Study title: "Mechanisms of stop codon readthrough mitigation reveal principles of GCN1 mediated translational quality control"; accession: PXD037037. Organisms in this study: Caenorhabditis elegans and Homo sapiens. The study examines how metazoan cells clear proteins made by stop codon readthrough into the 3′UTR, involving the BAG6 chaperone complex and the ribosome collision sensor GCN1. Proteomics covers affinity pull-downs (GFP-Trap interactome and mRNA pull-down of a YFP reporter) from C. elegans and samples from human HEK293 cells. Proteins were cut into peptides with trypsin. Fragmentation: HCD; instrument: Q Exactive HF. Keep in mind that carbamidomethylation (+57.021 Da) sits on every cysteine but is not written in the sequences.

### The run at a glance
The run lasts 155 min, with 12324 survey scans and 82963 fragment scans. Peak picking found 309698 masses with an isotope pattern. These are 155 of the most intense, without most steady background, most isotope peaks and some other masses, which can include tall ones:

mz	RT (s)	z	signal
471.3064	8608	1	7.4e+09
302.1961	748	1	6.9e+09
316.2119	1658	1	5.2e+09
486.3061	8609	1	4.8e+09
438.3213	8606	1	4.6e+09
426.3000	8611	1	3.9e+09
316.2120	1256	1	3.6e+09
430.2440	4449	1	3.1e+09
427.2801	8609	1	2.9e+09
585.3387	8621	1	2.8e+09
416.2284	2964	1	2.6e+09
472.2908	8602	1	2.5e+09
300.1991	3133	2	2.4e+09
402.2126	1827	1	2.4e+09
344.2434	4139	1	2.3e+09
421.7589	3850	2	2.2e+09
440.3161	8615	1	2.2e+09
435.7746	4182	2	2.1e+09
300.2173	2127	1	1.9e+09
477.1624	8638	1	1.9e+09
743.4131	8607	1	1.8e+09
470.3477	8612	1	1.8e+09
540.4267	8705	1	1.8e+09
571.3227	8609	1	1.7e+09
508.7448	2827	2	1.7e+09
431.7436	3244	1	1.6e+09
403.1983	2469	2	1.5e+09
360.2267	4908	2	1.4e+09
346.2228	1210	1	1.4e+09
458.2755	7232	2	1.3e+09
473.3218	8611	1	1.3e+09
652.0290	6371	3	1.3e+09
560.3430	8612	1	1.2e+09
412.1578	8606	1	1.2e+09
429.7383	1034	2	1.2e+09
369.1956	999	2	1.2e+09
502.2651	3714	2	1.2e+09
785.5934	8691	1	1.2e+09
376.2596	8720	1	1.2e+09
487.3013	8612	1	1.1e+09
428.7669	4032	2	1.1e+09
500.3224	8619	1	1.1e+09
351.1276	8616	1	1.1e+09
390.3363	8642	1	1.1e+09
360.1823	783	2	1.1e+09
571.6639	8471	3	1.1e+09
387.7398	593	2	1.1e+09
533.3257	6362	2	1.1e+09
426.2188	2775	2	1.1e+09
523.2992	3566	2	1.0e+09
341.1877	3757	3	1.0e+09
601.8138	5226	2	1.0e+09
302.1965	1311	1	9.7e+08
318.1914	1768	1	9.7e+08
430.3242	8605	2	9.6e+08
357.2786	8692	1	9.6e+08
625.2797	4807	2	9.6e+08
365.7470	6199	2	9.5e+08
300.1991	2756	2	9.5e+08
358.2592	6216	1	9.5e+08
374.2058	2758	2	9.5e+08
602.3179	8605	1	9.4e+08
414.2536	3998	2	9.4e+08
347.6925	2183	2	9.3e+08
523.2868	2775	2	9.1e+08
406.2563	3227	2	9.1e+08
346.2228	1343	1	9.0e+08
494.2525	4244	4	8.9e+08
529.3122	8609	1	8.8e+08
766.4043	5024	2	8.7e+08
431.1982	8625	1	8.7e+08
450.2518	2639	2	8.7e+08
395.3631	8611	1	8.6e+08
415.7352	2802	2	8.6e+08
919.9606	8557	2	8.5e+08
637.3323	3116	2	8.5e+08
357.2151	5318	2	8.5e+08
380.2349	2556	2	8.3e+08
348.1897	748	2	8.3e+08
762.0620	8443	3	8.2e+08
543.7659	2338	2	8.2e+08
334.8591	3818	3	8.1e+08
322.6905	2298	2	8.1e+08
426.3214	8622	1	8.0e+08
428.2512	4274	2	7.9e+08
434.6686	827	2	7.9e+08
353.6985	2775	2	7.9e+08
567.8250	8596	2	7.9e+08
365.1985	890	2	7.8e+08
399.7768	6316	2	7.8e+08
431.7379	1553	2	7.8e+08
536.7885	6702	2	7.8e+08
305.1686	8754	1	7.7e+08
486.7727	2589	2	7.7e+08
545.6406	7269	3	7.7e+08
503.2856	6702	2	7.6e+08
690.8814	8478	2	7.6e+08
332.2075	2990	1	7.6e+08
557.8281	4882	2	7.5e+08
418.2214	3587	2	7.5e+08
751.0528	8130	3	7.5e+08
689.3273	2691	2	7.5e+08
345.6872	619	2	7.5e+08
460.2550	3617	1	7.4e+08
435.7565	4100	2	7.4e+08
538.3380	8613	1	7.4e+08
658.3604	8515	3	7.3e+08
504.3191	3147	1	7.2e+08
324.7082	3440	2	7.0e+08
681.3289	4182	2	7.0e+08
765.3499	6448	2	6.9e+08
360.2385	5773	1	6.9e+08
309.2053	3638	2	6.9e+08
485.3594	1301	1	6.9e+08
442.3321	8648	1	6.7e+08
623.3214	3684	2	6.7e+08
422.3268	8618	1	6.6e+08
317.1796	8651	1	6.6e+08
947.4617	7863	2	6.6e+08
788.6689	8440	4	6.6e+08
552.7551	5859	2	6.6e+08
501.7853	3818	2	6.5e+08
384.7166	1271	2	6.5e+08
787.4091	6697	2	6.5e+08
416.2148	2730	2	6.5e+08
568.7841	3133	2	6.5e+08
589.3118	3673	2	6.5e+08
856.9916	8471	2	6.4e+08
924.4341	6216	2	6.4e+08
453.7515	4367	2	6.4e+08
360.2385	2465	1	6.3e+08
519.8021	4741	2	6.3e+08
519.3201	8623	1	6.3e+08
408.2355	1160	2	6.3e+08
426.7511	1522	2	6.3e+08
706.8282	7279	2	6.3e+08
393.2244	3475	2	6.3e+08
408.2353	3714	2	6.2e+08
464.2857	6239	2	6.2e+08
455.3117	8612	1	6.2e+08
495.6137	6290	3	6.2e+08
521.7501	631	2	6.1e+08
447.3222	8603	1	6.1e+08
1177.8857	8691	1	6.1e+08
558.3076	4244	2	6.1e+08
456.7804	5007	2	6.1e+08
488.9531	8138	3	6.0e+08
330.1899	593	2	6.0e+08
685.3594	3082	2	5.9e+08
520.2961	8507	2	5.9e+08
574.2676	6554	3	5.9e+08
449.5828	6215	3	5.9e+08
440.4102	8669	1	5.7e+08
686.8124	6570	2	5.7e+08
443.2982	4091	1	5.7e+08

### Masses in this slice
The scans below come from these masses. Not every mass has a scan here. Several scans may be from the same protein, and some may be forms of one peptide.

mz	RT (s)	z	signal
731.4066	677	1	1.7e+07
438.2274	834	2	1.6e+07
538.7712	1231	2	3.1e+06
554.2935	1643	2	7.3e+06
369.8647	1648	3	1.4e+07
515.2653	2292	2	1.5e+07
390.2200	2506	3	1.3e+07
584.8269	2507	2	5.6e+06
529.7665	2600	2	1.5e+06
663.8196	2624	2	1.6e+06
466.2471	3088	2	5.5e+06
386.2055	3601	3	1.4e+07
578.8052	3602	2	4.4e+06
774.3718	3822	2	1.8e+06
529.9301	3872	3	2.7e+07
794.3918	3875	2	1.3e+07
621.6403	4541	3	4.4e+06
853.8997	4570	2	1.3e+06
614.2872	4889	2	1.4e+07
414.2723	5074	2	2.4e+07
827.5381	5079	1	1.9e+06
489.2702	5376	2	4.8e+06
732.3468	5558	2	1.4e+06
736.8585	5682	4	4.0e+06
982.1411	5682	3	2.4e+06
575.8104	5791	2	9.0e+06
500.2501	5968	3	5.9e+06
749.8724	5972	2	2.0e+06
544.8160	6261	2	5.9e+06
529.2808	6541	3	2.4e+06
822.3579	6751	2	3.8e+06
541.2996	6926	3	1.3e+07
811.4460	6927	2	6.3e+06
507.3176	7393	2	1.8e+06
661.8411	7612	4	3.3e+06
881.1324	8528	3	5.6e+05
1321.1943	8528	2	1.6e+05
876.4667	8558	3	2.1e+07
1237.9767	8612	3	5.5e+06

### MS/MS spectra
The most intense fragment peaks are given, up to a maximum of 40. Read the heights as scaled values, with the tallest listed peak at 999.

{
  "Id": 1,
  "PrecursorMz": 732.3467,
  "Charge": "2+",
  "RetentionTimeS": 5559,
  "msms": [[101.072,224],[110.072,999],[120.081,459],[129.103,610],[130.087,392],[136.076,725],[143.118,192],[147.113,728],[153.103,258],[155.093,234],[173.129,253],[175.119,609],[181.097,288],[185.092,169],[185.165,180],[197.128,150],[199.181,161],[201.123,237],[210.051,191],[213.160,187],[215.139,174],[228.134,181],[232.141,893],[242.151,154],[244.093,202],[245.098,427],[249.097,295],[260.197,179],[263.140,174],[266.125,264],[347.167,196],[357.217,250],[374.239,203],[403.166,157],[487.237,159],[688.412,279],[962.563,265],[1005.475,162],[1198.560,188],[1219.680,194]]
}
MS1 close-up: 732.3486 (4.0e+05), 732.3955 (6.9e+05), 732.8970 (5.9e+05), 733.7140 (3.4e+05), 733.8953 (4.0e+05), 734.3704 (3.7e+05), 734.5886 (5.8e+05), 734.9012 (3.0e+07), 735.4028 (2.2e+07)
ID: HQNQFLYWN(deam)GR - low, 50%
Protein: Uncharacterized protein (B0379.1, Q9XU45), if the peptide is right
Peak assignments: 101.072 Imm-Q, 110.072 Imm-H, 120.081 Imm-F, 136.076 Imm-Y, 175.119 y1, 232.141 y2, 249.097 b2-NH3, 266.125 b2, 347.167 y3, 1198.560 y9

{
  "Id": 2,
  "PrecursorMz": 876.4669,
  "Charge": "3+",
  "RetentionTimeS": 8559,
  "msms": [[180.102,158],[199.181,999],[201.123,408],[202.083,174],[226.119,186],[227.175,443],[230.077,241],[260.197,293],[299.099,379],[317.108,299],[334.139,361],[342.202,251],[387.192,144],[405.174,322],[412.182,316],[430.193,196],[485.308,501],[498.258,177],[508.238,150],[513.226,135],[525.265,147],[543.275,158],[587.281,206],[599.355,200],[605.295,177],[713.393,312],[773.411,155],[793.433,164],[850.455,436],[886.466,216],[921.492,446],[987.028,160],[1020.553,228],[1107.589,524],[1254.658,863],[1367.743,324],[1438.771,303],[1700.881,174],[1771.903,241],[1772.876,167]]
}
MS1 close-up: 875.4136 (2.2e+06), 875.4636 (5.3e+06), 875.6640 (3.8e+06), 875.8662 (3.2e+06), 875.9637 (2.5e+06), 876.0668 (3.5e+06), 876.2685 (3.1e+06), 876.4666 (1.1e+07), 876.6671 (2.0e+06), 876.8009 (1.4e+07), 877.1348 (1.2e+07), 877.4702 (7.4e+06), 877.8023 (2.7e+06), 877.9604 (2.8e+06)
ID: ILDNSLTVADFAIFSVAHNNPQLK - high, 99%
Protein: glutamate--tRNA ligase (ears-1, Q23315)
Peak assignments: 199.181 a2, 201.123 internal-SL, 202.083 internal-NS, 226.119 internal-PQ, 227.175 b2, 230.077 internal-DN, 260.197 y2, 299.099 internal-DNS-H2O, 317.108 internal-DNS, 334.139 internal-ADF, 342.202 b3, 405.174 internal-ADFA, 430.193 internal-LDNS, 485.308 y4, 525.265 b5-H2O, 543.275 b5, 599.355 y5, 713.393 y6, 793.433 y14++, 850.455 y7, 886.466 y16++, 921.492 y8, 1020.553 y9, 1107.589 y10, 1254.658 y11, 1367.743 y12, 1438.771 y13, 1700.881 y15, 1771.903 y16

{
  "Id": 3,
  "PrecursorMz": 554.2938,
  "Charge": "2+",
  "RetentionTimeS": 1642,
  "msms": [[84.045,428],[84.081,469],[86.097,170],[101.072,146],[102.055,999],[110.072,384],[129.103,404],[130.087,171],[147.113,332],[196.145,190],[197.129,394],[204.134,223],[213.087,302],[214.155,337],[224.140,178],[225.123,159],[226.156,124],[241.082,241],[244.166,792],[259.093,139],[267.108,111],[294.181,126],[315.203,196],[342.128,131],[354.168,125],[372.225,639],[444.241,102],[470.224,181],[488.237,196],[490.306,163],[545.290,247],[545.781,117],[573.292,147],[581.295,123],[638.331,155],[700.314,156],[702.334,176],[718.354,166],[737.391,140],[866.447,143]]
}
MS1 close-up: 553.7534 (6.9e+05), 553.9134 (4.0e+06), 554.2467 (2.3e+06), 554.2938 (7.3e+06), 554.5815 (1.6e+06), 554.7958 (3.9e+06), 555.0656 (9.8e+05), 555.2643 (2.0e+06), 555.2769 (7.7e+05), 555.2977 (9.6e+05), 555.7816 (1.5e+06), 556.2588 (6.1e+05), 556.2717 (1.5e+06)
ID: QLEVEHPAGK - high, 99%
Protein: T-complex protein 1 subunit alpha (cct-1, P41988)
Peak assignments: 84.045 Imm-E-H2O, 84.081 Imm-K-NH3, 86.097 Imm-L/I, 101.072 a1, 102.055 Imm-E, 110.072 Imm-H, 129.103 y1-H2O, 130.087 y1-NH3, 147.113 y1, 204.134 y2, 214.155 a2, 224.140 b2-H2O, 225.123 b2-NH3, 354.168 b3-NH3, 372.225 y4, 545.290 precursor-H2O++, 545.781 precursor-NH3++, 581.295 b5-H2O, 638.331 y6, 718.354 b6-H2O, 737.391 y7, 866.447 y8

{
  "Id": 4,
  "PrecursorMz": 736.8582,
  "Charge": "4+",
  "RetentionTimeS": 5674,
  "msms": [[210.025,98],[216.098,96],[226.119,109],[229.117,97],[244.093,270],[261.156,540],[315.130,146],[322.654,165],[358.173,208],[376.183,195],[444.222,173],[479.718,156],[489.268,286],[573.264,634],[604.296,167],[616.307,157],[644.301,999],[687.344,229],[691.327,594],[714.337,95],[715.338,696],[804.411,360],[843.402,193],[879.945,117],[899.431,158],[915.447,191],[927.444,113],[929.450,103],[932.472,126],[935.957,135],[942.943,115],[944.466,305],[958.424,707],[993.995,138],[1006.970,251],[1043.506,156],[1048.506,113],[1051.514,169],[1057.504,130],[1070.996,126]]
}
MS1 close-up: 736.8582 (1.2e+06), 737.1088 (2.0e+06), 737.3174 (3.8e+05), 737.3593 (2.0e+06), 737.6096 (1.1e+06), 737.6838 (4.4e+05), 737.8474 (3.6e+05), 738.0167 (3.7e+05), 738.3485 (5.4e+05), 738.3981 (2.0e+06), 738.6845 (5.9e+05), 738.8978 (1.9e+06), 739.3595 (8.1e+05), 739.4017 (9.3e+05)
ID: RSAEEAAQDVENLRNNSQQLSDLDNK - high, 99%
Protein: Nuclear anchorage protein 1 (anc-1, Q9N4M4)
Peak assignments: 216.098 internal-SQ, 229.117 internal-VE, 244.093 internal-QD, 261.156 y2, 315.130 internal-AQD, 322.654 b6++, 358.173 b7++, 376.183 y3, 444.222 b4, 479.718 b9++, 489.268 y4, 573.264 b5, 604.296 y5, 616.307 a6, 644.301 b6, 687.344 a7, 691.327 y6, 714.337 b19+++, 715.338 b7, 804.411 y7, 843.402 b8, 879.945 y15++, 899.431 b16++, 915.447 y8-NH3, 932.472 y8, 935.957 y16-NH3++, 942.943 b17++, 944.466 y16++, 958.424 b9, 993.995 y17++, 1006.970 b18++, 1043.506 y9-NH3, 1051.514 y18++, 1057.504 b10, 1070.996 b19++

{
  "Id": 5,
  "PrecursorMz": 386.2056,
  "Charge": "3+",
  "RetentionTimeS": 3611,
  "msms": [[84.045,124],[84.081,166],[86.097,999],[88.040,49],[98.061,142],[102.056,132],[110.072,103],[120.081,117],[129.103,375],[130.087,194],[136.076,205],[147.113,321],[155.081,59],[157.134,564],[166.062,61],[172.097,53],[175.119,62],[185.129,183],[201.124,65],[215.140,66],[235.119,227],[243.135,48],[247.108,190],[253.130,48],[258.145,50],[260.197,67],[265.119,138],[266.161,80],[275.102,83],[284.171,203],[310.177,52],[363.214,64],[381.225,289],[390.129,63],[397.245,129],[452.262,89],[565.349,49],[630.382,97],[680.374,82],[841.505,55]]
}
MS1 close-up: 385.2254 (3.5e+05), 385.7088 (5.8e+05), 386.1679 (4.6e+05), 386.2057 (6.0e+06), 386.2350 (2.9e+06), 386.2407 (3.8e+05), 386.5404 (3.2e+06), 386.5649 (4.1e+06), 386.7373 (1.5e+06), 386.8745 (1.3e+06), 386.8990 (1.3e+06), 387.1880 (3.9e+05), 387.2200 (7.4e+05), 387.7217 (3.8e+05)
ID: AIEYDLAPHK - high, 99%
Protein: Uncharacterized protein (B0379.1, Q9XU45)
Peak assignments: 84.045 Imm-E-H2O, 84.081 Imm-K-NH3, 86.097 Imm-L/I, 88.040 Imm-D, 102.056 Imm-E, 110.072 Imm-H, 129.103 y1-H2O, 130.087 y1-NH3, 136.076 Imm-Y, 147.113 y1, 157.134 a2, 185.129 b2, 215.140 internal-IE-CO, 235.119 internal-PH, 243.135 internal-IE, 266.161 y2-H2O, 284.171 y2, 363.214 y3-H2O, 381.225 y3, 452.262 y4, 565.349 y5, 680.374 y6

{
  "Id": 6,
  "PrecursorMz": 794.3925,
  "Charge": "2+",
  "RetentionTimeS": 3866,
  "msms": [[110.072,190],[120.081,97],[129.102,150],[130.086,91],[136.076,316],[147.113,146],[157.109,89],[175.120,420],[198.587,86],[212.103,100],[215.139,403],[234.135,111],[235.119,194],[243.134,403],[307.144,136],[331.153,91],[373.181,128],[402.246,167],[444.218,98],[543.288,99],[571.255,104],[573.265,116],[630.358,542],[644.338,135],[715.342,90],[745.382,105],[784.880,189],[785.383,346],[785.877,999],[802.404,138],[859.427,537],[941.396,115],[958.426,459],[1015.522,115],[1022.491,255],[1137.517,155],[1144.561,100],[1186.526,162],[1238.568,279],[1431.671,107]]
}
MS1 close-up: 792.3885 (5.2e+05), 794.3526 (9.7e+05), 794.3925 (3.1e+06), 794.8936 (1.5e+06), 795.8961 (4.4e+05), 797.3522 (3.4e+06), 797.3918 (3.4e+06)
Compared with scan 4, the neutral mass is about 1356.63 Da lighter. The peaks in common include that scan's b4, b5, b7 and b9.
ID: RSAEEAAQDVENLR - high, 99%
Protein: Nuclear anchorage protein 1 (anc-1, Q9N4M4)
Peak assignments: 157.109 y1-H2O, 175.120 y1, 402.246 y3, 444.218 b4, 573.265 b5, 630.358 y5, 715.342 b7, 745.382 y6, 785.383 precursor-H2O++, 785.877 precursor-NH3++, 941.396 b9-NH3, 958.426 b9, 1015.522 y9, 1144.561 y10, 1186.526 b11, 1431.671 y13

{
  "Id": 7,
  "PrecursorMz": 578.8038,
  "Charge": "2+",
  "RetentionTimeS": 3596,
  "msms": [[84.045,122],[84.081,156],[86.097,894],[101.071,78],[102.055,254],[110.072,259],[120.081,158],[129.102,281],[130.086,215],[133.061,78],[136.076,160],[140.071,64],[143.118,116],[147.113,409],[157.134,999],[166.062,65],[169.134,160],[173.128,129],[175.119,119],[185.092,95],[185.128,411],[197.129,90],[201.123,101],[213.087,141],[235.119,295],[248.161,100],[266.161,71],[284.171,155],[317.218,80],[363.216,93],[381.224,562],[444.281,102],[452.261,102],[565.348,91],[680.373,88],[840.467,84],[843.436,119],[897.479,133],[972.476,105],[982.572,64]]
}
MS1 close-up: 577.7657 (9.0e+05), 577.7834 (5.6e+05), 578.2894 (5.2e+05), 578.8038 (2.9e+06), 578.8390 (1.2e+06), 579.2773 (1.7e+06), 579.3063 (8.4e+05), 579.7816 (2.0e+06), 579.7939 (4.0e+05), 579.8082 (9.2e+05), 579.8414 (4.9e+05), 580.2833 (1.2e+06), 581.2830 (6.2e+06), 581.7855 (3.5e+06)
The same neutral mass as scan 5, at another charge and at about the same time. Shared peaks include scan 5's b2, y1, y2, y3, y4, y5 and y6.
ID: AIEYDLAPHK - high, 99%
Protein: Uncharacterized protein (B0379.1, Q9XU45)
Peak assignments: 84.045 Imm-E-H2O, 84.081 Imm-K-NH3, 86.097 Imm-L/I, 102.055 Imm-E, 110.072 Imm-H, 129.102 y1-H2O, 130.086 y1-NH3, 136.076 Imm-Y, 147.113 y1, 157.134 a2, 185.128 b2, 235.119 internal-PH, 266.161 y2-H2O, 284.171 y2, 363.216 y3-H2O, 381.224 y3, 452.261 y4, 565.348 y5, 680.373 y6, 843.436 y7, 972.476 y8

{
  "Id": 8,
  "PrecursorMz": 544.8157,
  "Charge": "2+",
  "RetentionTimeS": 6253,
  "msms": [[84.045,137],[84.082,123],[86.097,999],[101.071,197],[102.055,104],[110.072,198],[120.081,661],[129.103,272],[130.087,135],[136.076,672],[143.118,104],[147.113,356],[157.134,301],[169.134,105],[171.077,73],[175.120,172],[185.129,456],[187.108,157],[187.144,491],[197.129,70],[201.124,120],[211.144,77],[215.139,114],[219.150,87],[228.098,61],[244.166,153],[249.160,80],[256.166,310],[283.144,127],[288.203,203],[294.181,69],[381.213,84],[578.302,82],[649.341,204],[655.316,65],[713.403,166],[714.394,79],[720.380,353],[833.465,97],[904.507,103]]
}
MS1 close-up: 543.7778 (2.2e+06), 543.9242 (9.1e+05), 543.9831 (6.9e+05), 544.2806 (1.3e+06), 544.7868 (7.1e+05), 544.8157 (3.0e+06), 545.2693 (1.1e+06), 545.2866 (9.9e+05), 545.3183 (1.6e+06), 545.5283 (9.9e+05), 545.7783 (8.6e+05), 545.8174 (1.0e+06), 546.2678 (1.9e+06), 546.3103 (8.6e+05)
ID: LAALAAFNAAR - high, 99%
Protein: Nuclear anchorage protein 1 (anc-1, Q9N4M4)
Peak assignments: 86.097 Imm-L/I, 120.081 Imm-F, 157.134 a2, 175.120 y1, 185.129 b2, 256.166 b3, 578.302 y5, 649.341 y6, 720.380 y7, 833.465 y8, 904.507 y9

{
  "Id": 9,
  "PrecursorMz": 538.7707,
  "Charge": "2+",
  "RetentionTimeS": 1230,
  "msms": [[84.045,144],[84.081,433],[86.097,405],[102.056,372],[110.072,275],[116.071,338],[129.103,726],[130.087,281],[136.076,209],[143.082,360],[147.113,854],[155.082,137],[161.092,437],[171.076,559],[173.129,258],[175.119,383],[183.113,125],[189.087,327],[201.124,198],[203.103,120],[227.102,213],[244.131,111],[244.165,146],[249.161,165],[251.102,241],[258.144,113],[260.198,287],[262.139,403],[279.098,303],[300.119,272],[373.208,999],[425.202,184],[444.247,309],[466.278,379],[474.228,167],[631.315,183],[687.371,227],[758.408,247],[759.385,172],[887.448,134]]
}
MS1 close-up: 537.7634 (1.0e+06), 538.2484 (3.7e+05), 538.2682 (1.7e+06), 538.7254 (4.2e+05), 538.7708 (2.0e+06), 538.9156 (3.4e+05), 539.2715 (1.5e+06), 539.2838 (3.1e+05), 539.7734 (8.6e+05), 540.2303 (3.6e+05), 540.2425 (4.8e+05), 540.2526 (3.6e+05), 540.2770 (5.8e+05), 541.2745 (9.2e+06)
ID: STEAGSVAPEK with an M+1 precursor - high, 99%
Protein: Cytochrome c oxidase copper chaperone (cox-17, Q9TZ68)
Peak assignments: 84.045 Imm-E-H2O, 84.081 Imm-K-NH3, 102.056 Imm-E, 129.103 y1-H2O, 130.087 y1-NH3, 147.113 y1, 161.092 a2, 171.076 b2-H2O, 189.087 b2, 244.131 internal-GSV, 258.144 y2-H2O, 300.119 b3-H2O, 373.208 y3, 444.247 y4, 687.371 y7, 758.408 y8, 887.448 y9

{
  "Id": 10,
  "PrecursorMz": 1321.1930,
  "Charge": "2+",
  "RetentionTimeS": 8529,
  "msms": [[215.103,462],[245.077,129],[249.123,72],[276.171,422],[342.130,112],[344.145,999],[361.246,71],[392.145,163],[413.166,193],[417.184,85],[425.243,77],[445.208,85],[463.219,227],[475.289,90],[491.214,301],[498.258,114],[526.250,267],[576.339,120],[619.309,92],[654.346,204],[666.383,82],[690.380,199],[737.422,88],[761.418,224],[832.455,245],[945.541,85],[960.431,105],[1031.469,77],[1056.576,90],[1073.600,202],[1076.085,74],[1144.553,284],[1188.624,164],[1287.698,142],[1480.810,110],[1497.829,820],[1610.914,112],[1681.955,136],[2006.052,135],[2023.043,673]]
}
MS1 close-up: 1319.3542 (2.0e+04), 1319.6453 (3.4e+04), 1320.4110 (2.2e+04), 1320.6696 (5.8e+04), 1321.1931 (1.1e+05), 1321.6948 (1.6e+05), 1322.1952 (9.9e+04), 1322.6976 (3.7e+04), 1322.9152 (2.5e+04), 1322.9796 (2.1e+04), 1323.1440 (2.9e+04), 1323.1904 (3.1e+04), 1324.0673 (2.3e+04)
ID: VDEFKPEDALPIVDQLAANTNTLK - high, 99%
Protein: Nuclear anchorage protein 1 (anc-1, Q9N4M4)
Peak assignments: 215.103 b2, 245.077 internal-DE, 276.171 internal-FK, 342.130 internal-PED, 344.145 b3, 361.246 y3, 392.145 internal-DEF, 413.166 internal-PEDA, 425.243 internal-PIVD, 463.219 a4, 475.289 y4, 491.214 b4, 526.250 internal-PEDAL, 576.339 y5, 619.309 b5, 666.383 internal-PIVDQL, 690.380 y6, 761.418 y7, 832.455 y8, 945.541 y9, 960.431 b8, 1031.469 b9, 1056.576 y10-NH3, 1073.600 y10, 1076.085 y20++, 1144.553 b10, 1188.624 y11, 1287.698 y12, 1480.810 y14-NH3, 1497.829 y14, 1610.914 y15, 1681.955 y16, 2006.052 y19-NH3

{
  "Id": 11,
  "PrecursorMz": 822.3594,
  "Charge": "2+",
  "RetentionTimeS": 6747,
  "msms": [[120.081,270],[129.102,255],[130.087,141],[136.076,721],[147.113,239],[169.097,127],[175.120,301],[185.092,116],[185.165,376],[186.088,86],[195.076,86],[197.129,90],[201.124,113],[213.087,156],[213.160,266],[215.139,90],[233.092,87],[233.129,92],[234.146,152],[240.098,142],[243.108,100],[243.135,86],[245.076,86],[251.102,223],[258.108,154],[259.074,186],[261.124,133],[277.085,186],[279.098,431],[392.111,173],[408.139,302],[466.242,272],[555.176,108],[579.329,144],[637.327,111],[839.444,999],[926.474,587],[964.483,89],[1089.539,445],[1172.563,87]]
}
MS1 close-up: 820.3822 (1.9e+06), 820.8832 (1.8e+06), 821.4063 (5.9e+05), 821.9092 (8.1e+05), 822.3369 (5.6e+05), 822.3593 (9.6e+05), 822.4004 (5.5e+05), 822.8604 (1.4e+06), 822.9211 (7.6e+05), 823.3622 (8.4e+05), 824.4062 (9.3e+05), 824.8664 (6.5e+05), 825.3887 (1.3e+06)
ID: YDEM(ox)YSPYLGSFR - high, 99%
Protein: Uncharacterized protein (B0379.1, Q9XU45)
Peak assignments: 120.081 Imm-F, 136.076 Imm-Y, 175.120 y1, 185.092 internal-SP, 233.129 internal-PY-CO, 245.076 internal-DE, 251.102 a2, 259.074 internal-EM(ox)-H2O, 261.124 internal-PY, 277.085 internal-EM(ox), 279.098 b2, 392.111 internal-DEM(ox), 408.139 b3, 466.242 y4, 555.176 b4, 579.329 y5, 839.444 y7, 926.474 y8, 1089.539 y9

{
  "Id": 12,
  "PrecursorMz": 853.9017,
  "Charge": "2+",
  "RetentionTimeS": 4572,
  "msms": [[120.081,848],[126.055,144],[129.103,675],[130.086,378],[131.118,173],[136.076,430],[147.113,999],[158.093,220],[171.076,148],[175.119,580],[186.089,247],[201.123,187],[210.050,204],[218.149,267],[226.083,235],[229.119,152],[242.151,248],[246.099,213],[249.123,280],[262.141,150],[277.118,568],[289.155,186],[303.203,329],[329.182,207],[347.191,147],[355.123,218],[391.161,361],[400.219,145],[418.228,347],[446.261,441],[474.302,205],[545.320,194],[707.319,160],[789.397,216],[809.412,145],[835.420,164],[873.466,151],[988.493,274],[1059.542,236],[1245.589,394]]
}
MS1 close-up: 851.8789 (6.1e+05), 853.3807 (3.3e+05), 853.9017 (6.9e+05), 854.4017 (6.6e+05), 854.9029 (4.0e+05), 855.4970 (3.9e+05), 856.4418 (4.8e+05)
ID: FENAGEADADAAVVEAK - high, 99%
Protein: LIM zinc-binding domain-containing protein (tag-273, A0A061AD47)
Peak assignments: 120.081 Imm-F, 129.103 y1-H2O, 130.086 y1-NH3, 147.113 y1, 158.093 internal-NA-CO, 186.089 internal-NA, 201.123 y2-NH3, 218.149 y2, 229.119 internal-VE, 242.151 internal-AAV, 249.123 a2, 277.118 b2, 329.182 y3-H2O, 347.191 y3, 391.161 b3, 446.261 y4, 873.466 y9, 988.493 y10, 1245.589 y13

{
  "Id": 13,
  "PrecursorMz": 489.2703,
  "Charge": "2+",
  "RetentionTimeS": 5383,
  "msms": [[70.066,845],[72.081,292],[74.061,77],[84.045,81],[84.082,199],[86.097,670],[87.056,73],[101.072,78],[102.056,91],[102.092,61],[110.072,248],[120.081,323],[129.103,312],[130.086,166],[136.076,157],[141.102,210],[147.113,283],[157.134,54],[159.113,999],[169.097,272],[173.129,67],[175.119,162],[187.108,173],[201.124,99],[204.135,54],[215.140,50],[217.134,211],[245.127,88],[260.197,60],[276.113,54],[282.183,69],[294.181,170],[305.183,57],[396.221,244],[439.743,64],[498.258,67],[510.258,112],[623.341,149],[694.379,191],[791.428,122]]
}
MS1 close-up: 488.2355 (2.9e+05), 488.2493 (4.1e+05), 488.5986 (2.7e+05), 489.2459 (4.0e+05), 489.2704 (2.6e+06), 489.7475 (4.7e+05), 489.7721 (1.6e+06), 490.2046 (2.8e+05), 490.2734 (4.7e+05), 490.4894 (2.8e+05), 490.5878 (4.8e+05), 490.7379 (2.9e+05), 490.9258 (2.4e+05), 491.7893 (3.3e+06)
ID: SVPALSEFK - high, 99%
Protein: Nuclear anchorage protein 1 (anc-1, Q9N4M4)
Peak assignments: 70.066 Imm-P, 72.081 Imm-V, 84.045 Imm-E-H2O, 84.082 Imm-K-NH3, 86.097 Imm-L/I, 102.056 Imm-E, 120.081 Imm-F, 129.103 y1-H2O, 130.086 y1-NH3, 147.113 y1, 159.113 a2, 169.097 b2-H2O, 173.129 internal-LS-CO, 187.108 b2, 201.124 internal-LS, 282.183 internal-PAL, 294.181 y2, 396.221 y7++, 498.258 internal-PALSE, 510.258 y4, 623.341 y5, 694.379 y6, 791.428 y7

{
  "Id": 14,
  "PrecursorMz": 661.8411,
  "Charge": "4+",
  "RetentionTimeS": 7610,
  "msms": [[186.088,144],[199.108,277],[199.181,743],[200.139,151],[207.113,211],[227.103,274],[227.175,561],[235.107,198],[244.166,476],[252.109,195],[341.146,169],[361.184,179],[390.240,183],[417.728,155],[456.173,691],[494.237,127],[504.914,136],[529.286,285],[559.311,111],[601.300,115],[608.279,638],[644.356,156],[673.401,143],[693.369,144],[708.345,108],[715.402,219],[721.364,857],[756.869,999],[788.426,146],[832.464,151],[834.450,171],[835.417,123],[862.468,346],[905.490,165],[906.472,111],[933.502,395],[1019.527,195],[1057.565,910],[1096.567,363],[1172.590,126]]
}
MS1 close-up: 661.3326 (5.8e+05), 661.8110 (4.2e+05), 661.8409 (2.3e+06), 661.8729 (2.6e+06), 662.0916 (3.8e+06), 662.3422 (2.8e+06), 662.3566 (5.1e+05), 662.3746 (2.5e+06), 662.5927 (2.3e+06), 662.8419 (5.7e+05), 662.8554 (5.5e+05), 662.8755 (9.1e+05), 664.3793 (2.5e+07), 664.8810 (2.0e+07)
ID: HNLENLLANLPENDPTADELRQK - high, 99%
Protein: Nuclear anchorage protein 1 (anc-1, Q9N4M4)
Peak assignments: 186.088 internal-AN, 199.108 internal-PT, 227.103 internal-PE, 252.109 b2, 341.146 internal-PEN, 361.184 b6++, 417.728 b7++, 456.173 internal-PEND, 494.237 b4, 504.914 y13+++, 529.286 y9++, 608.279 b5, 673.401 y5, 693.369 a6, 708.345 y12++, 721.364 b6, 756.869 y13++, 788.426 y6, 834.450 b7, 905.490 b8, 1019.527 b9, 1057.565 y9, 1172.590 y10
Probable co-eluting peptide: LLYAFAEATVPK [z=2] - 227.175 b2, 244.166 y2, 390.240 b3, 715.402 y7, 862.468 y8, 933.502 y9, 1096.567 y10

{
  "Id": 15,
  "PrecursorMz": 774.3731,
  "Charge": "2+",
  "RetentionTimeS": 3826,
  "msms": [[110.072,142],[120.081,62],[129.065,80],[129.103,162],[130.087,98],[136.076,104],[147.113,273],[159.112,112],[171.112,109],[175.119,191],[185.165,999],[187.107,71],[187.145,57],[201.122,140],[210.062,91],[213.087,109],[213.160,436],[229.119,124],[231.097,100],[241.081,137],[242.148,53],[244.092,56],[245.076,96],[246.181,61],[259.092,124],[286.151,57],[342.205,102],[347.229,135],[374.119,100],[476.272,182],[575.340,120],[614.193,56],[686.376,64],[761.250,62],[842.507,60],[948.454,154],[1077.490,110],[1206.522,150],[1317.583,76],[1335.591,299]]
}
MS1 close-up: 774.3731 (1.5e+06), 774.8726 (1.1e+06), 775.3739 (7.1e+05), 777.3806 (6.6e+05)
ID: LVEEEDEEVETVK - high, 99%
Protein: Serum response factor-binding protein 1 (CELE_F18C12.3, G5EFM7)
Peak assignments: 129.103 y1-H2O, 130.087 y1-NH3, 147.113 y1, 185.165 a2, 201.122 internal-TV, 213.087 internal-ET-H2O, 213.160 b2, 229.119 internal-VE, 231.097 internal-ET, 241.081 internal-EE-H2O, 245.076 internal-ED, 246.181 y2, 259.092 internal-EE, 342.205 b3, 347.229 y3, 374.119 internal-EED, 476.272 y4, 575.340 y5, 686.376 y6-H2O, 948.454 y8, 1077.490 y9, 1335.591 y11

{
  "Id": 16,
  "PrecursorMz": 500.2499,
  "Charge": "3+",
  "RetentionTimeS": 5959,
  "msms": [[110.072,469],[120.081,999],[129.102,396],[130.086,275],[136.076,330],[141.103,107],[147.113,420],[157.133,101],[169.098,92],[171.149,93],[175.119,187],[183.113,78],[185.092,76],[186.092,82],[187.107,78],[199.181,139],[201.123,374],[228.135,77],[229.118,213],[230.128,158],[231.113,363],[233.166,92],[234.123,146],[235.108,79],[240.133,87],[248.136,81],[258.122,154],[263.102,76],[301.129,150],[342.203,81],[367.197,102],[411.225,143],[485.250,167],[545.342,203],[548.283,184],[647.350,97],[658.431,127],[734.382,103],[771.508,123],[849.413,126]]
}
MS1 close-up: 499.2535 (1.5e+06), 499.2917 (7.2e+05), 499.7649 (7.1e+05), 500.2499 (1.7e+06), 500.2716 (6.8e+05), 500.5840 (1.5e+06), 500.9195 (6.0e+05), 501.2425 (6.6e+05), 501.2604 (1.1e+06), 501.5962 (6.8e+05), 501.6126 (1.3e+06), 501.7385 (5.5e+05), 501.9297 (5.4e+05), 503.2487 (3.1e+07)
ID: QFINFDSVHYTK - high, 99%
Protein: glutamate--tRNA ligase (ears-1, Q23315)
Peak assignments: 110.072 Imm-H, 120.081 Imm-F, 129.102 y1-H2O, 130.086 y1-NH3, 136.076 Imm-Y, 147.113 y1, 169.098 internal-SV-H2O, 187.107 internal-SV, 228.135 internal-IN, 235.108 internal-FD-CO, 248.136 a2, 258.122 b2-H2O, 263.102 internal-FD, 301.129 internal-HY, 411.225 y3, 485.250 b4-H2O, 548.283 y4, 647.350 y5, 734.382 y6, 849.413 y7

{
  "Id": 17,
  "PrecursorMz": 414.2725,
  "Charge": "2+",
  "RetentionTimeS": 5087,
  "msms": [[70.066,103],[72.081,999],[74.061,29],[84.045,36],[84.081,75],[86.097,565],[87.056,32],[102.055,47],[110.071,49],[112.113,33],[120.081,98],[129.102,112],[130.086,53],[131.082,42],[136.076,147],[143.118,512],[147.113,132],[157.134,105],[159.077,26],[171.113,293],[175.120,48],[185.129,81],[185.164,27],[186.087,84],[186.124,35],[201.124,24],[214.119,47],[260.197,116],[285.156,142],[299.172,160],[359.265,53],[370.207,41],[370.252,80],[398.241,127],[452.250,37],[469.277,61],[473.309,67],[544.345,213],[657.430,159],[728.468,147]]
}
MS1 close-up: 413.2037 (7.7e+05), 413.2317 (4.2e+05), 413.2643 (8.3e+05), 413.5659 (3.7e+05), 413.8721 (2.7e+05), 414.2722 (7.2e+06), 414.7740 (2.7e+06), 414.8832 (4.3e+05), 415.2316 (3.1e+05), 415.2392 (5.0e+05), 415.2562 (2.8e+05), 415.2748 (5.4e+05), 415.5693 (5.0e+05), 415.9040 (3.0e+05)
ID: VAIANIVK - high, 98%
Protein: T-complex protein 1 subunit alpha (cct-1, P41988)
Peak assignments: 72.081 Imm-V, 84.081 Imm-K-NH3, 86.097 Imm-L/I, 87.056 Imm-N, 129.102 y1-H2O, 130.086 y1-NH3, 143.118 a2, 147.113 y1, 157.134 internal-AI-CO, 171.113 b2, 185.129 internal-AI, 186.087 internal-AN, 299.172 internal-IAN, 359.265 y3, 370.207 internal-AIAN, 398.241 internal-ANIV, 452.250 b5-NH3, 469.277 b5, 473.309 y4, 544.345 y5, 657.430 y6, 728.468 y7

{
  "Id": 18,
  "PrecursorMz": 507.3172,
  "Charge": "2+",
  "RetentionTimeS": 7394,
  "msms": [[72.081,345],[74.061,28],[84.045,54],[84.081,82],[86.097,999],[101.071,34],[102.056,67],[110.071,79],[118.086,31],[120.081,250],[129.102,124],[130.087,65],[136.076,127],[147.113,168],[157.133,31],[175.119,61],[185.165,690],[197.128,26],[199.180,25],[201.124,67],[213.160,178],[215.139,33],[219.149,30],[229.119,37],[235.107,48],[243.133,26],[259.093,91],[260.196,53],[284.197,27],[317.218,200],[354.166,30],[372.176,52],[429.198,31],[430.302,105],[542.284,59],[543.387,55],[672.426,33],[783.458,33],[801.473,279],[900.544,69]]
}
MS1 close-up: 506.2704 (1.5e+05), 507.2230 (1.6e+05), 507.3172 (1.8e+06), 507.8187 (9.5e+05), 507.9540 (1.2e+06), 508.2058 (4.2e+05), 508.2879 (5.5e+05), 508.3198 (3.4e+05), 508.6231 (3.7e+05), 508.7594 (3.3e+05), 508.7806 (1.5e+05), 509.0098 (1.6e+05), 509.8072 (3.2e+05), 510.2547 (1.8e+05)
ID: LVEEILGLK - high, 99%
Protein: Serum response factor-binding protein 1 (CELE_F18C12.3, G5EFM7)
Peak assignments: 72.081 Imm-V, 84.045 Imm-E-H2O, 84.081 Imm-K-NH3, 86.097 Imm-L/I, 102.056 Imm-E, 129.102 y1-H2O, 130.087 y1-NH3, 147.113 y1, 185.165 a2, 201.124 internal-VE-CO, 213.160 b2, 215.139 internal-EI-CO, 229.119 internal-VE, 243.133 internal-EI, 259.093 internal-EE, 260.196 y2, 284.197 internal-ILG, 317.218 y3, 354.166 internal-EEI-H2O, 372.176 internal-EEI, 430.302 y4, 543.387 y5, 672.426 y6, 783.458 y7-H2O, 801.473 y7, 900.544 y8

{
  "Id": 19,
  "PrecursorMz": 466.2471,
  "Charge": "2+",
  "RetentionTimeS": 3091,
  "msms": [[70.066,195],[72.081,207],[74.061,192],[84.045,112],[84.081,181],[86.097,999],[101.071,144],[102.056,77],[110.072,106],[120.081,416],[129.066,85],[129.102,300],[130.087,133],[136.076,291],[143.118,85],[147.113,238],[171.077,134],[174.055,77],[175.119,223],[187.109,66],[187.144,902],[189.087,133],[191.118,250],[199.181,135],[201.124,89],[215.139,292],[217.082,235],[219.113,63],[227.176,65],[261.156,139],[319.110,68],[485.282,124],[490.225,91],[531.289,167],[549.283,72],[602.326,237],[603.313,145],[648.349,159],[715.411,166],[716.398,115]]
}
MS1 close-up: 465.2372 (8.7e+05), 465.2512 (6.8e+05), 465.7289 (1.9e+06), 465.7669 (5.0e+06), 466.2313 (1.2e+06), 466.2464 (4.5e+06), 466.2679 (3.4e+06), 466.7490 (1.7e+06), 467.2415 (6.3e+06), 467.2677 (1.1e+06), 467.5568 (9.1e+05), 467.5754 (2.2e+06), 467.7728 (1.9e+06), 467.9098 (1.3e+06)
ID: TDLANIER - high, 98%
Protein: Nuclear anchorage protein 1 (anc-1, Q9N4M4)
Peak assignments: 74.061 a1, 84.045 Imm-E-H2O, 86.097 Imm-L/I, 102.056 Imm-E, 175.119 y1, 189.087 a2, 217.082 b2, 531.289 y4, 602.326 y5, 715.411 y6

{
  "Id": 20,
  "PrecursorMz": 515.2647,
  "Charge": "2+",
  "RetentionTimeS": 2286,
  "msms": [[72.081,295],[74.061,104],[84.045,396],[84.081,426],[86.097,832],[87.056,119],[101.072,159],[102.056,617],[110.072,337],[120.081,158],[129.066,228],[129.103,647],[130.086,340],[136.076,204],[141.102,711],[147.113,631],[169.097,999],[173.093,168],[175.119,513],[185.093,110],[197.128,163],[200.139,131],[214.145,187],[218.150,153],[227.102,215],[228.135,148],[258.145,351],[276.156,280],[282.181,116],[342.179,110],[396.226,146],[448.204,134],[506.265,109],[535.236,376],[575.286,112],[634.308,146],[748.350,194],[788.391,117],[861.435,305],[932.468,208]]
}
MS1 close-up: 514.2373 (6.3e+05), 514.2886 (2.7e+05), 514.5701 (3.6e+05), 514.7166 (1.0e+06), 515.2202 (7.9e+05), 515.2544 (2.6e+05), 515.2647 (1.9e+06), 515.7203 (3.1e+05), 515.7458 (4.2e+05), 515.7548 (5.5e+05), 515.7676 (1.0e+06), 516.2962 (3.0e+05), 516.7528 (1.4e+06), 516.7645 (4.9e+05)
ID: PALNVSGDEK - high, 99%
Protein: Putative 6-phosphogluconolactonase (Y57G11C.3, O18229)
Peak assignments: 72.081 Imm-V, 84.045 Imm-E-H2O, 84.081 Imm-K-NH3, 86.097 Imm-L/I, 87.056 Imm-N, 102.056 Imm-E, 129.103 y1-H2O, 130.086 y1-NH3, 141.102 a2, 147.113 y1, 169.097 b2, 200.139 internal-LN-CO, 228.135 internal-LN, 258.145 y2-H2O, 276.156 y2, 282.181 b3, 396.226 b4, 448.204 y4, 506.265 precursor-H2O++, 535.236 y5, 634.308 y6, 748.350 y7, 861.435 y8, 932.468 y9

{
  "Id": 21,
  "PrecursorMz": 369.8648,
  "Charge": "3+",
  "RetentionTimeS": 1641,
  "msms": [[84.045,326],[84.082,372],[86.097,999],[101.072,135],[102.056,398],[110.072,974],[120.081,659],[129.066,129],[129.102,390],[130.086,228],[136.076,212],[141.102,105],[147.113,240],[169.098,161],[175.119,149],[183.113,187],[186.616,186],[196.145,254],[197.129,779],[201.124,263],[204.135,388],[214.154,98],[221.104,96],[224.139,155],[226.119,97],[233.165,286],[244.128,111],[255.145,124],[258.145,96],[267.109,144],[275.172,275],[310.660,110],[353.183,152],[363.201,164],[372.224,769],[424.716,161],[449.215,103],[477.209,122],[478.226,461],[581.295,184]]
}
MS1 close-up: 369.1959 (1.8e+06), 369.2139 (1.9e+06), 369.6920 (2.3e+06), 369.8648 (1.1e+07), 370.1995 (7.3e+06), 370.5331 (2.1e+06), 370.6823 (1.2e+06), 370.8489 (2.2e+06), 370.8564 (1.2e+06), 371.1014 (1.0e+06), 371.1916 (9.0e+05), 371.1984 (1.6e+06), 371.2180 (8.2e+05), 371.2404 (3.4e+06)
Same neutral mass as scan 3, at another charge and at about the same time. Recurring here: scan 3's y1, y2 and y4.
ID: QLEVEHPAGK - high, 99%
Protein: T-complex protein 1 subunit alpha (cct-1, P41988)
Peak assignments: 84.045 Imm-E-H2O, 84.082 Imm-K-NH3, 86.097 Imm-L/I, 101.072 a1, 102.056 Imm-E, 110.072 Imm-H, 129.066 internal-AG, 129.102 y1-H2O, 130.086 y1-NH3, 141.102 internal-PA-CO, 147.113 y1, 169.098 internal-PA, 186.616 y4++, 204.135 y2, 214.154 a2, 224.139 b2-H2O, 226.119 internal-PAG, 255.145 y5++, 258.145 y3-NH3, 267.109 internal-EH, 275.172 y3, 310.660 y6-H2O++, 353.183 b3-H2O, 372.224 y4, 424.716 y8-H2O++, 581.295 b5-H2O

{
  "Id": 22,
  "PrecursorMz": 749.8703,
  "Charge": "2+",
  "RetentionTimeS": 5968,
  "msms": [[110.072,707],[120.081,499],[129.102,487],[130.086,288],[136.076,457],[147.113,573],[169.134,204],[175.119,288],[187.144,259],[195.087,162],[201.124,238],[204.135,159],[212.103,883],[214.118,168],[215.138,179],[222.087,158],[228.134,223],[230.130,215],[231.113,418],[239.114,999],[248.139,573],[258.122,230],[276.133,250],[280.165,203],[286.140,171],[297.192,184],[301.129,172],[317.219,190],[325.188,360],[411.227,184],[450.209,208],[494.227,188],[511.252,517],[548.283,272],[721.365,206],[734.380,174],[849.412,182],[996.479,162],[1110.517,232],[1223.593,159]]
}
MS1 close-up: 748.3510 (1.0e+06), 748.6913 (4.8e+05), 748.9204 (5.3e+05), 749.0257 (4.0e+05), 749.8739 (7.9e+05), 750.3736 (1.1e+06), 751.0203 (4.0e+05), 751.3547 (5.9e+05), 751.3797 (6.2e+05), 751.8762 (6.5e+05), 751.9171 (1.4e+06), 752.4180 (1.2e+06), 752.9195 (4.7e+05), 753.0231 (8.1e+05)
The same neutral mass as scan 16, at another charge and at about the same time. The peaks in common include that scan's y1, y3, y4, y6 and y7.
ID: QFINFDSVHYTK - high, 99%
Protein: glutamate--tRNA ligase (ears-1, Q23315)
Peak assignments: 110.072 Imm-H, 120.081 Imm-F, 129.102 y1-H2O, 130.086 y1-NH3, 136.076 Imm-Y, 147.113 y1, 248.139 a2, 258.122 b2-H2O, 276.133 b2, 411.227 y3, 548.283 y4, 734.380 y6, 849.412 y7, 996.479 y8, 1110.517 y9, 1223.593 y10

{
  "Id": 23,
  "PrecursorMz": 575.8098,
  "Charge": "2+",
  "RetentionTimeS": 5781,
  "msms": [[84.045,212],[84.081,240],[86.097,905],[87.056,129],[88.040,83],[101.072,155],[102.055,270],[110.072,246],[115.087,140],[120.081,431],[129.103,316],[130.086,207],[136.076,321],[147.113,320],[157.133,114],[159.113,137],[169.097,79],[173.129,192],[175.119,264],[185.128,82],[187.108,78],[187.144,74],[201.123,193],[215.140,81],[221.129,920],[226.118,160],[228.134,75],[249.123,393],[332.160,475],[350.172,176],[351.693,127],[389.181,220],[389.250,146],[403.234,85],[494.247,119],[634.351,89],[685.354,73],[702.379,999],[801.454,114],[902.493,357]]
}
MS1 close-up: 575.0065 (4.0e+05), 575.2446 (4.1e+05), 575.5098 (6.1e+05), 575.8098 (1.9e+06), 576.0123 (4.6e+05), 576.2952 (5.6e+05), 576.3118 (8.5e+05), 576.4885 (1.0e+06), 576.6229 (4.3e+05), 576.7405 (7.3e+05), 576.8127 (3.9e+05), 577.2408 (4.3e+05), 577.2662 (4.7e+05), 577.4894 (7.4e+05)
ID: TFTVPTDTLR - high, 99%
Protein: Uncharacterized protein (B0379.1, Q9XU45)
Peak assignments: 86.097 Imm-L/I, 88.040 Imm-D, 120.081 Imm-F, 173.129 internal-TV-CO, 175.119 y1, 187.144 internal-TL-CO, 201.123 internal-TV, 215.140 internal-TL, 221.129 a2, 249.123 b2, 332.160 b3-H2O, 350.172 b3, 351.693 y6++, 389.250 y3, 685.354 y6-NH3, 702.379 y6, 801.454 y7, 902.493 y8

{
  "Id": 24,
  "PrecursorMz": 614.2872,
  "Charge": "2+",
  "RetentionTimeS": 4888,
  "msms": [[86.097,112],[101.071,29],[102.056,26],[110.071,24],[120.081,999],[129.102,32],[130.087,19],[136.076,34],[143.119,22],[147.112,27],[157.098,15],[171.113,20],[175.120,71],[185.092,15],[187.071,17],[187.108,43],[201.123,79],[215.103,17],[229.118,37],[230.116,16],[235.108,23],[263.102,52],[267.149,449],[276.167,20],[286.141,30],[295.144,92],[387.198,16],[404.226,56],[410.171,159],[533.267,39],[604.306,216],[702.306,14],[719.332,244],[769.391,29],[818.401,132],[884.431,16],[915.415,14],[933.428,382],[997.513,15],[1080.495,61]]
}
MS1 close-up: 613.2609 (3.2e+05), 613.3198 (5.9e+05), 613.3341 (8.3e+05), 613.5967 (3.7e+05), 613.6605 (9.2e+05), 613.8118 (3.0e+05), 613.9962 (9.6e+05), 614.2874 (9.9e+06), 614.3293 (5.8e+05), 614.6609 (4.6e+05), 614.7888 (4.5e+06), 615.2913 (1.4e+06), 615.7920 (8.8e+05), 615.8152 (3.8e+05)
ID: FFDVDAEQTR - high, 99%
Protein: Nuclear anchorage protein 1 (anc-1, Q9N4M4)
Peak assignments: 101.071 Imm-Q, 102.056 Imm-E, 120.081 Imm-F, 175.120 y1, 187.071 internal-DA, 187.108 internal-DV-CO, 215.103 internal-DV, 230.116 internal-QT, 235.108 internal-FD-CO, 263.102 internal-FD, 267.149 a2, 276.167 y2, 286.141 internal-VDA, 295.144 b2, 387.198 y3-NH3, 404.226 y3, 410.171 b3, 533.267 y4, 604.306 y5, 702.306 y6-NH3, 719.332 y6, 818.401 y7, 915.415 y8-H2O, 933.428 y8, 1080.495 y9

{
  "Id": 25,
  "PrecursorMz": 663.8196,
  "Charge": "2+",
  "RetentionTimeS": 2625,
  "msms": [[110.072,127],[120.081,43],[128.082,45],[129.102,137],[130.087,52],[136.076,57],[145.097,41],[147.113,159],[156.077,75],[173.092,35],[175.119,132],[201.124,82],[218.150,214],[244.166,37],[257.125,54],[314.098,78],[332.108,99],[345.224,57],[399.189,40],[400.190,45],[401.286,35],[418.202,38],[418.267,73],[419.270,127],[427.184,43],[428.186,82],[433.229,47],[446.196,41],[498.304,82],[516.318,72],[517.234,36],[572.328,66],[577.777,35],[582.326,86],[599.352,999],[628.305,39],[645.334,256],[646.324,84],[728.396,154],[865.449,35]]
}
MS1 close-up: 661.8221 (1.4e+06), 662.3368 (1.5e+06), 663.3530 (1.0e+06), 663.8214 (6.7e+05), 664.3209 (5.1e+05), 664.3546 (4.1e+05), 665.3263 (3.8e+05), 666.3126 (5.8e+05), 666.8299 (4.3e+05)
ID: ATSSDHPDDILR - high, 99%
Protein: Nuclear anchorage protein 1 (anc-1, Q9N4M4)
Peak assignments: 110.072 Imm-H, 145.097 a2, 173.092 b2, 175.119 y1, 401.286 y3, 433.229 y7++, 498.304 y4-H2O, 516.318 y4, 577.777 y10++, 628.305 y11++, 728.396 y6, 865.449 y7

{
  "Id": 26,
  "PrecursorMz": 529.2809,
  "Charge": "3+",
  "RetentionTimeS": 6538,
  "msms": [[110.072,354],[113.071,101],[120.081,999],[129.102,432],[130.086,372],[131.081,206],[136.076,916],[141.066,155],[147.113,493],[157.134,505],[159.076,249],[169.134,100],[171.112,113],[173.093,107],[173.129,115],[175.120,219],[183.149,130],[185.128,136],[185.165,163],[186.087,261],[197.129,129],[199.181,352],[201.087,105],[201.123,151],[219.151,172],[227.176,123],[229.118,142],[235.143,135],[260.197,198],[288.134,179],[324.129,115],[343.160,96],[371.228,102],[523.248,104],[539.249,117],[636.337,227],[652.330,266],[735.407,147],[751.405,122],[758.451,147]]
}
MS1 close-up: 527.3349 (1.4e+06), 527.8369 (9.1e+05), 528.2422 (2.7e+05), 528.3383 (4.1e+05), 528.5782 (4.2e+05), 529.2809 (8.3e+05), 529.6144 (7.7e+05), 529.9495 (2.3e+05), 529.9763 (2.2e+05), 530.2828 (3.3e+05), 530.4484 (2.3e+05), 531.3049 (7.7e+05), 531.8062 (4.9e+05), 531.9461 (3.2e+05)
ID: ALADHAENYLVELK - low, 60%
Protein: Nuclear anchorage protein 1 (anc-1, Q9N4M4), if the peptide is right
Peak assignments: 110.072 Imm-H, 129.102 y1-H2O, 130.086 y1-NH3, 136.076 Imm-Y, 147.113 y1, 157.134 a2, 185.128 b2, 260.197 y2, 324.129 internal-ADH, 371.228 y3-H2O

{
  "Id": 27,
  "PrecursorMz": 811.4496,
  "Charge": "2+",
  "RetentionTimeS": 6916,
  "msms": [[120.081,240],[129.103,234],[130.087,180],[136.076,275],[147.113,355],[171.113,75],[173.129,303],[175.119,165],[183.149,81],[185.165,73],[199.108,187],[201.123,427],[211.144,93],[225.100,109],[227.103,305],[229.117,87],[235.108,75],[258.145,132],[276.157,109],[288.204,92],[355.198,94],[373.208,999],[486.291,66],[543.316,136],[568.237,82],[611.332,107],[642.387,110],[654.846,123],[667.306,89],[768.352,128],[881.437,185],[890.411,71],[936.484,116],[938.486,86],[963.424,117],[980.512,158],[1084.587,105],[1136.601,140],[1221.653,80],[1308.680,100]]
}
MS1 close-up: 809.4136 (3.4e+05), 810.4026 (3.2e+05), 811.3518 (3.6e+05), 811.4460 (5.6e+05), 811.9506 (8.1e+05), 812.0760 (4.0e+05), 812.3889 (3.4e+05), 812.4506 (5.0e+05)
ID: SLISHDDLVVGLPEK - high, 99%
Protein: Nuclear anchorage protein 1 (anc-1, Q9N4M4)
Peak assignments: 129.103 y1-H2O, 130.087 y1-NH3, 147.113 y1, 171.113 internal-GL, 173.129 a2, 183.149 internal-LP-CO, 199.108 internal-PE-CO, 201.123 b2, 211.144 internal-LP, 225.100 internal-SH, 227.103 internal-PE, 229.117 internal-DL, 258.145 y2-H2O, 276.157 y2, 355.198 y3-H2O, 373.208 y3, 486.291 y4, 543.316 y5, 611.332 y11++, 642.387 y6, 654.846 y12++, 768.352 b7, 881.437 b8, 980.512 b9, 1084.587 y10, 1136.601 b11, 1221.653 y11, 1308.680 y12

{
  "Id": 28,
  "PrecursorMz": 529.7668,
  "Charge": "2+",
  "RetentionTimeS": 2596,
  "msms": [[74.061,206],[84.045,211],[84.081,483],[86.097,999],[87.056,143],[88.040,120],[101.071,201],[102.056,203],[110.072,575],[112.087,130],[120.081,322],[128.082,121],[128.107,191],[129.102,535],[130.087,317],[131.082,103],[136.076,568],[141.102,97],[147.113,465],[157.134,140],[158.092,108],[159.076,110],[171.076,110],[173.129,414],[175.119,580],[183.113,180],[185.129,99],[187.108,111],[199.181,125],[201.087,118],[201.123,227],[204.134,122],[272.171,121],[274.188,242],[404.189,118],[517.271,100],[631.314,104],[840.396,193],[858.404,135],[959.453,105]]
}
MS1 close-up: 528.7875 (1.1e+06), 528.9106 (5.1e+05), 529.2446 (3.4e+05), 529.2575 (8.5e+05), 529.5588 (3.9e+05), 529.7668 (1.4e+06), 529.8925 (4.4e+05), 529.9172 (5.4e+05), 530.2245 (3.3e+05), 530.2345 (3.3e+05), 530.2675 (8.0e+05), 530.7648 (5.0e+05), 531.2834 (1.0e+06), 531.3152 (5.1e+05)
ID: not identified

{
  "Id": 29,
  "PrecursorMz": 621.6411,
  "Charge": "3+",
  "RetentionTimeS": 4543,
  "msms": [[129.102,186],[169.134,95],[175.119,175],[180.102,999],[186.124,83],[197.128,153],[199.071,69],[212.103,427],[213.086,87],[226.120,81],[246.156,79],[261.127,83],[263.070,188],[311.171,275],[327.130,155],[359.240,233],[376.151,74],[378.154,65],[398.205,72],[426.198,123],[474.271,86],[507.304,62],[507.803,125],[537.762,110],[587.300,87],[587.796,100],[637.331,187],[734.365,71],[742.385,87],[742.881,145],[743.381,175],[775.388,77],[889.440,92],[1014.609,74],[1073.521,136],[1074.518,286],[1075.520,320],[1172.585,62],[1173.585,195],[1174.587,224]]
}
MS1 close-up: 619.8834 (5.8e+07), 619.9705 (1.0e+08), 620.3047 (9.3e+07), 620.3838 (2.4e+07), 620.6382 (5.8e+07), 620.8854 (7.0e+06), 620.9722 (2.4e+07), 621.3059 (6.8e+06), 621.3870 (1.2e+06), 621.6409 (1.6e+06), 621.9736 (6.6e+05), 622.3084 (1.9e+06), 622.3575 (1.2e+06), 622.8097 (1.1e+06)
ID: M(ox)LVDDVGDVIVTNDGATI - low, 50%
Protein: T-complex protein 1 subunit alpha (cct-1, P41988), if the peptide is right
Peak assignments: 197.128 b2-CH4SO, 261.127 b2, 1073.521 b10, 1172.585 b11, 1174.587 y12

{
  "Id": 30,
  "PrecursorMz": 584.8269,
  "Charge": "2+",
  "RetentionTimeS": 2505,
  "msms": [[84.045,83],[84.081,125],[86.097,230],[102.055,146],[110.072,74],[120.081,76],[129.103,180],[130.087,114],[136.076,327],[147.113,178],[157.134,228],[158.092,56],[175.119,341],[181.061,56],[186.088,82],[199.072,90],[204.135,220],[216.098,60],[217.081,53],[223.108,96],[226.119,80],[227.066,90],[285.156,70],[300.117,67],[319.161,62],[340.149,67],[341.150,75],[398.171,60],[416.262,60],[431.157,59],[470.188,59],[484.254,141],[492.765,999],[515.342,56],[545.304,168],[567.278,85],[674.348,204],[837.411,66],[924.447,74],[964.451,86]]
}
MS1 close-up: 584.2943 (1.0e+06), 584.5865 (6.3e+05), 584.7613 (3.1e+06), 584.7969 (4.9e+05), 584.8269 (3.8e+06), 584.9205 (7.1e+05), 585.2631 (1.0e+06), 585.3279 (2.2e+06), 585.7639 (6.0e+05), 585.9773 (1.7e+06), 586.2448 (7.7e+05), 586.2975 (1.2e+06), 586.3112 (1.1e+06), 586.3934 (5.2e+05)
ID: AIPQEDAIRR - fairly high, 90%
Protein: Nuclear anchorage protein 1 (anc-1, Q9N4M4)
Peak assignments: 84.045 Imm-E-H2O, 86.097 Imm-L/I, 102.055 Imm-E, 157.134 a2, 158.092 y1-NH3, 175.119 y1, 470.188 internal-PQED, 484.254 y8-NH3++, 492.765 y8++, 515.342 y4
Probable co-eluting peptide: EDSYEEQIR [z=2] - 416.262 y3, 545.304 y4, 674.348 y5, 837.411 y6, 924.447 y7

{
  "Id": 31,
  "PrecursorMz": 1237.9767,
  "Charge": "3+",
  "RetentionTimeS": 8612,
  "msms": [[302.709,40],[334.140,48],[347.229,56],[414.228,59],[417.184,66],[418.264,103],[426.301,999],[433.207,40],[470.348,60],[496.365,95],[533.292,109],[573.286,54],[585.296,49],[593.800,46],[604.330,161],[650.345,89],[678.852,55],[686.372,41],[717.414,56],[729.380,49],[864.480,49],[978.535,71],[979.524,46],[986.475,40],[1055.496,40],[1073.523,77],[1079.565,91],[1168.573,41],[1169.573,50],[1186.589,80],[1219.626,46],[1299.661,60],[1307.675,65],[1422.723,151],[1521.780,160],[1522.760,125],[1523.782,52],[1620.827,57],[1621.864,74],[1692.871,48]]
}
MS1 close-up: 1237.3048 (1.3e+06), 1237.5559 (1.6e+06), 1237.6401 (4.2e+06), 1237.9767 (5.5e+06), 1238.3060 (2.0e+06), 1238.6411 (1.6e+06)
ID: IIAQSTDAADSLLGSSIIDFAVVDDLTNFIADAVTK with an M+2 precursor - fairly high, 90%
Protein: glutamate--tRNA ligase (ears-1, Q23315)
Peak assignments: 334.140 internal-DFA, 347.229 y3, 418.264 y4, 433.207 internal-DFAV, 533.292 y5, 604.330 y6, 717.414 y7, 729.380 b7, 864.480 y8, 978.535 y9, 986.475 b10, 1055.496 b11-H2O, 1073.523 b11, 1079.565 y10, 1168.573 b12-H2O, 1169.573 b12-NH3, 1186.589 b12, 1299.661 b13, 1307.675 y12, 1422.723 y13, 1521.780 y14, 1620.827 y15

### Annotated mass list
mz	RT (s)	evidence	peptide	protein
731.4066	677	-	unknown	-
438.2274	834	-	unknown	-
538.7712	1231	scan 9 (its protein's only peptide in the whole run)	STEAGSVAPEK with an M+1 precursor	cox-17 (rests on one peptide)
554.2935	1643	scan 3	QLEVEHPAGK	cct-1
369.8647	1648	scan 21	QLEVEHPAGK	cct-1
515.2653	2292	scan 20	PALNVSGDEK	Y57G11C.3
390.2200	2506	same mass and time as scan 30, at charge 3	AIPQEDAIRR	anc-1
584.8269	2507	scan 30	AIPQEDAIRR	anc-1
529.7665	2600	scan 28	unknown	-
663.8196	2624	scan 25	ATSSDHPDDILR	anc-1
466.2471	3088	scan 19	TDLANIER	anc-1
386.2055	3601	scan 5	AIEYDLAPHK	Uncharacterized protein (Q9XU45)
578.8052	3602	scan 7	AIEYDLAPHK	Uncharacterized protein (Q9XU45)
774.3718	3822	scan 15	LVEEEDEEVETVK	Serum response factor-binding protein 1 (G5EFM7)
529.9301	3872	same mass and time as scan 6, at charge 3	RSAEEAAQDVENLR	anc-1
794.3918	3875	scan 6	RSAEEAAQDVENLR	anc-1
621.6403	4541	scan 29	M(ox)LVDDVGDVIVTNDGATI (uncertain)	cct-1, if the peptide is right
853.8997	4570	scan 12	FENAGEADADAAVVEAK	tag-273
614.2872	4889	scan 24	FFDVDAEQTR	anc-1
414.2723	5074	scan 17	VAIANIVK	cct-1
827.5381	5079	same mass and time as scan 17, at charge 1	VAIANIVK	cct-1
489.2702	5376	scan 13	SVPALSEFK	anc-1
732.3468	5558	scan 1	HQNQFLYWN(deam)GR (uncertain)	Uncharacterized protein (Q9XU45), if the peptide is right
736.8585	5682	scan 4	RSAEEAAQDVENLRNNSQQLSDLDNK	anc-1
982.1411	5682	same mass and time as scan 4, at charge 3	RSAEEAAQDVENLRNNSQQLSDLDNK	anc-1
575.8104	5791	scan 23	TFTVPTDTLR	Uncharacterized protein (Q9XU45)
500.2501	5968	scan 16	QFINFDSVHYTK	ears-1
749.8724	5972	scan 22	QFINFDSVHYTK	ears-1
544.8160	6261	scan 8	LAALAAFNAAR	anc-1
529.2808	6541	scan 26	ALADHAENYLVELK (uncertain)	anc-1, if the peptide is right
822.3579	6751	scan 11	YDEM(ox)YSPYLGSFR	Uncharacterized protein (Q9XU45)
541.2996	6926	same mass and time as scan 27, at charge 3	SLISHDDLVVGLPEK	anc-1
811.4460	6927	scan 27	SLISHDDLVVGLPEK	anc-1
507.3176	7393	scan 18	LVEEILGLK	Serum response factor-binding protein 1 (G5EFM7)
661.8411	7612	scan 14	HNLENLLANLPENDPTADELRQK	anc-1
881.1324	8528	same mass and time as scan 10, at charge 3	VDEFKPEDALPIVDQLAANTNTLK	anc-1
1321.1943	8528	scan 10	VDEFKPEDALPIVDQLAANTNTLK	anc-1
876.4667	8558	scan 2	ILDNSLTVADFAIFSVAHNNPQLK	ears-1
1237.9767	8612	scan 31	IIAQSTDAADSLLGSSIIDFAVVDDLTNFIADAVTK with an M+2 precursor	ears-1

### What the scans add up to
- Scans 2, 16, 22 and 31: 3 peptides of glutamate--tRNA ligase (ears-1, Q23315). These scans cover residues 61-96, 111-134 and 642-653 of its 1149 residues.
- Scans 3, 17 and 21: 2 peptides of T-complex protein 1 subunit alpha (cct-1, P41988). These scans cover residues 30-37 and 68-77 of its 549 residues. Scan 29 may belong here too.
- Scans 4, 6, 8, 10, 13, 14, 19, 24, 25, 27 and 30: 11 peptides of Nuclear anchorage protein 1 (anc-1, Q9N4M4). These scans cover residues 1124-1135, 1312-1319, 3122-3130, 3263-3272, 3291-3314, 3329-3343, 3404-3426, 3449-3459, 3666-3691 and 3714-3723 of its 8545 residues. Scan 26 may belong here too.
- Scans 5, 7, 11 and 23: 3 peptides of Uncharacterized protein (B0379.1, Q9XU45). These scans cover residues 57-69, 89-98 and 141-150 of its 212 residues. Scan 1 may belong here too.
- Scans 15 and 18: 2 peptides of Serum response factor-binding protein 1 (CELE_F18C12.3, G5EFM7). These scans cover residues 163-171 and 339-351 of its 545 residues.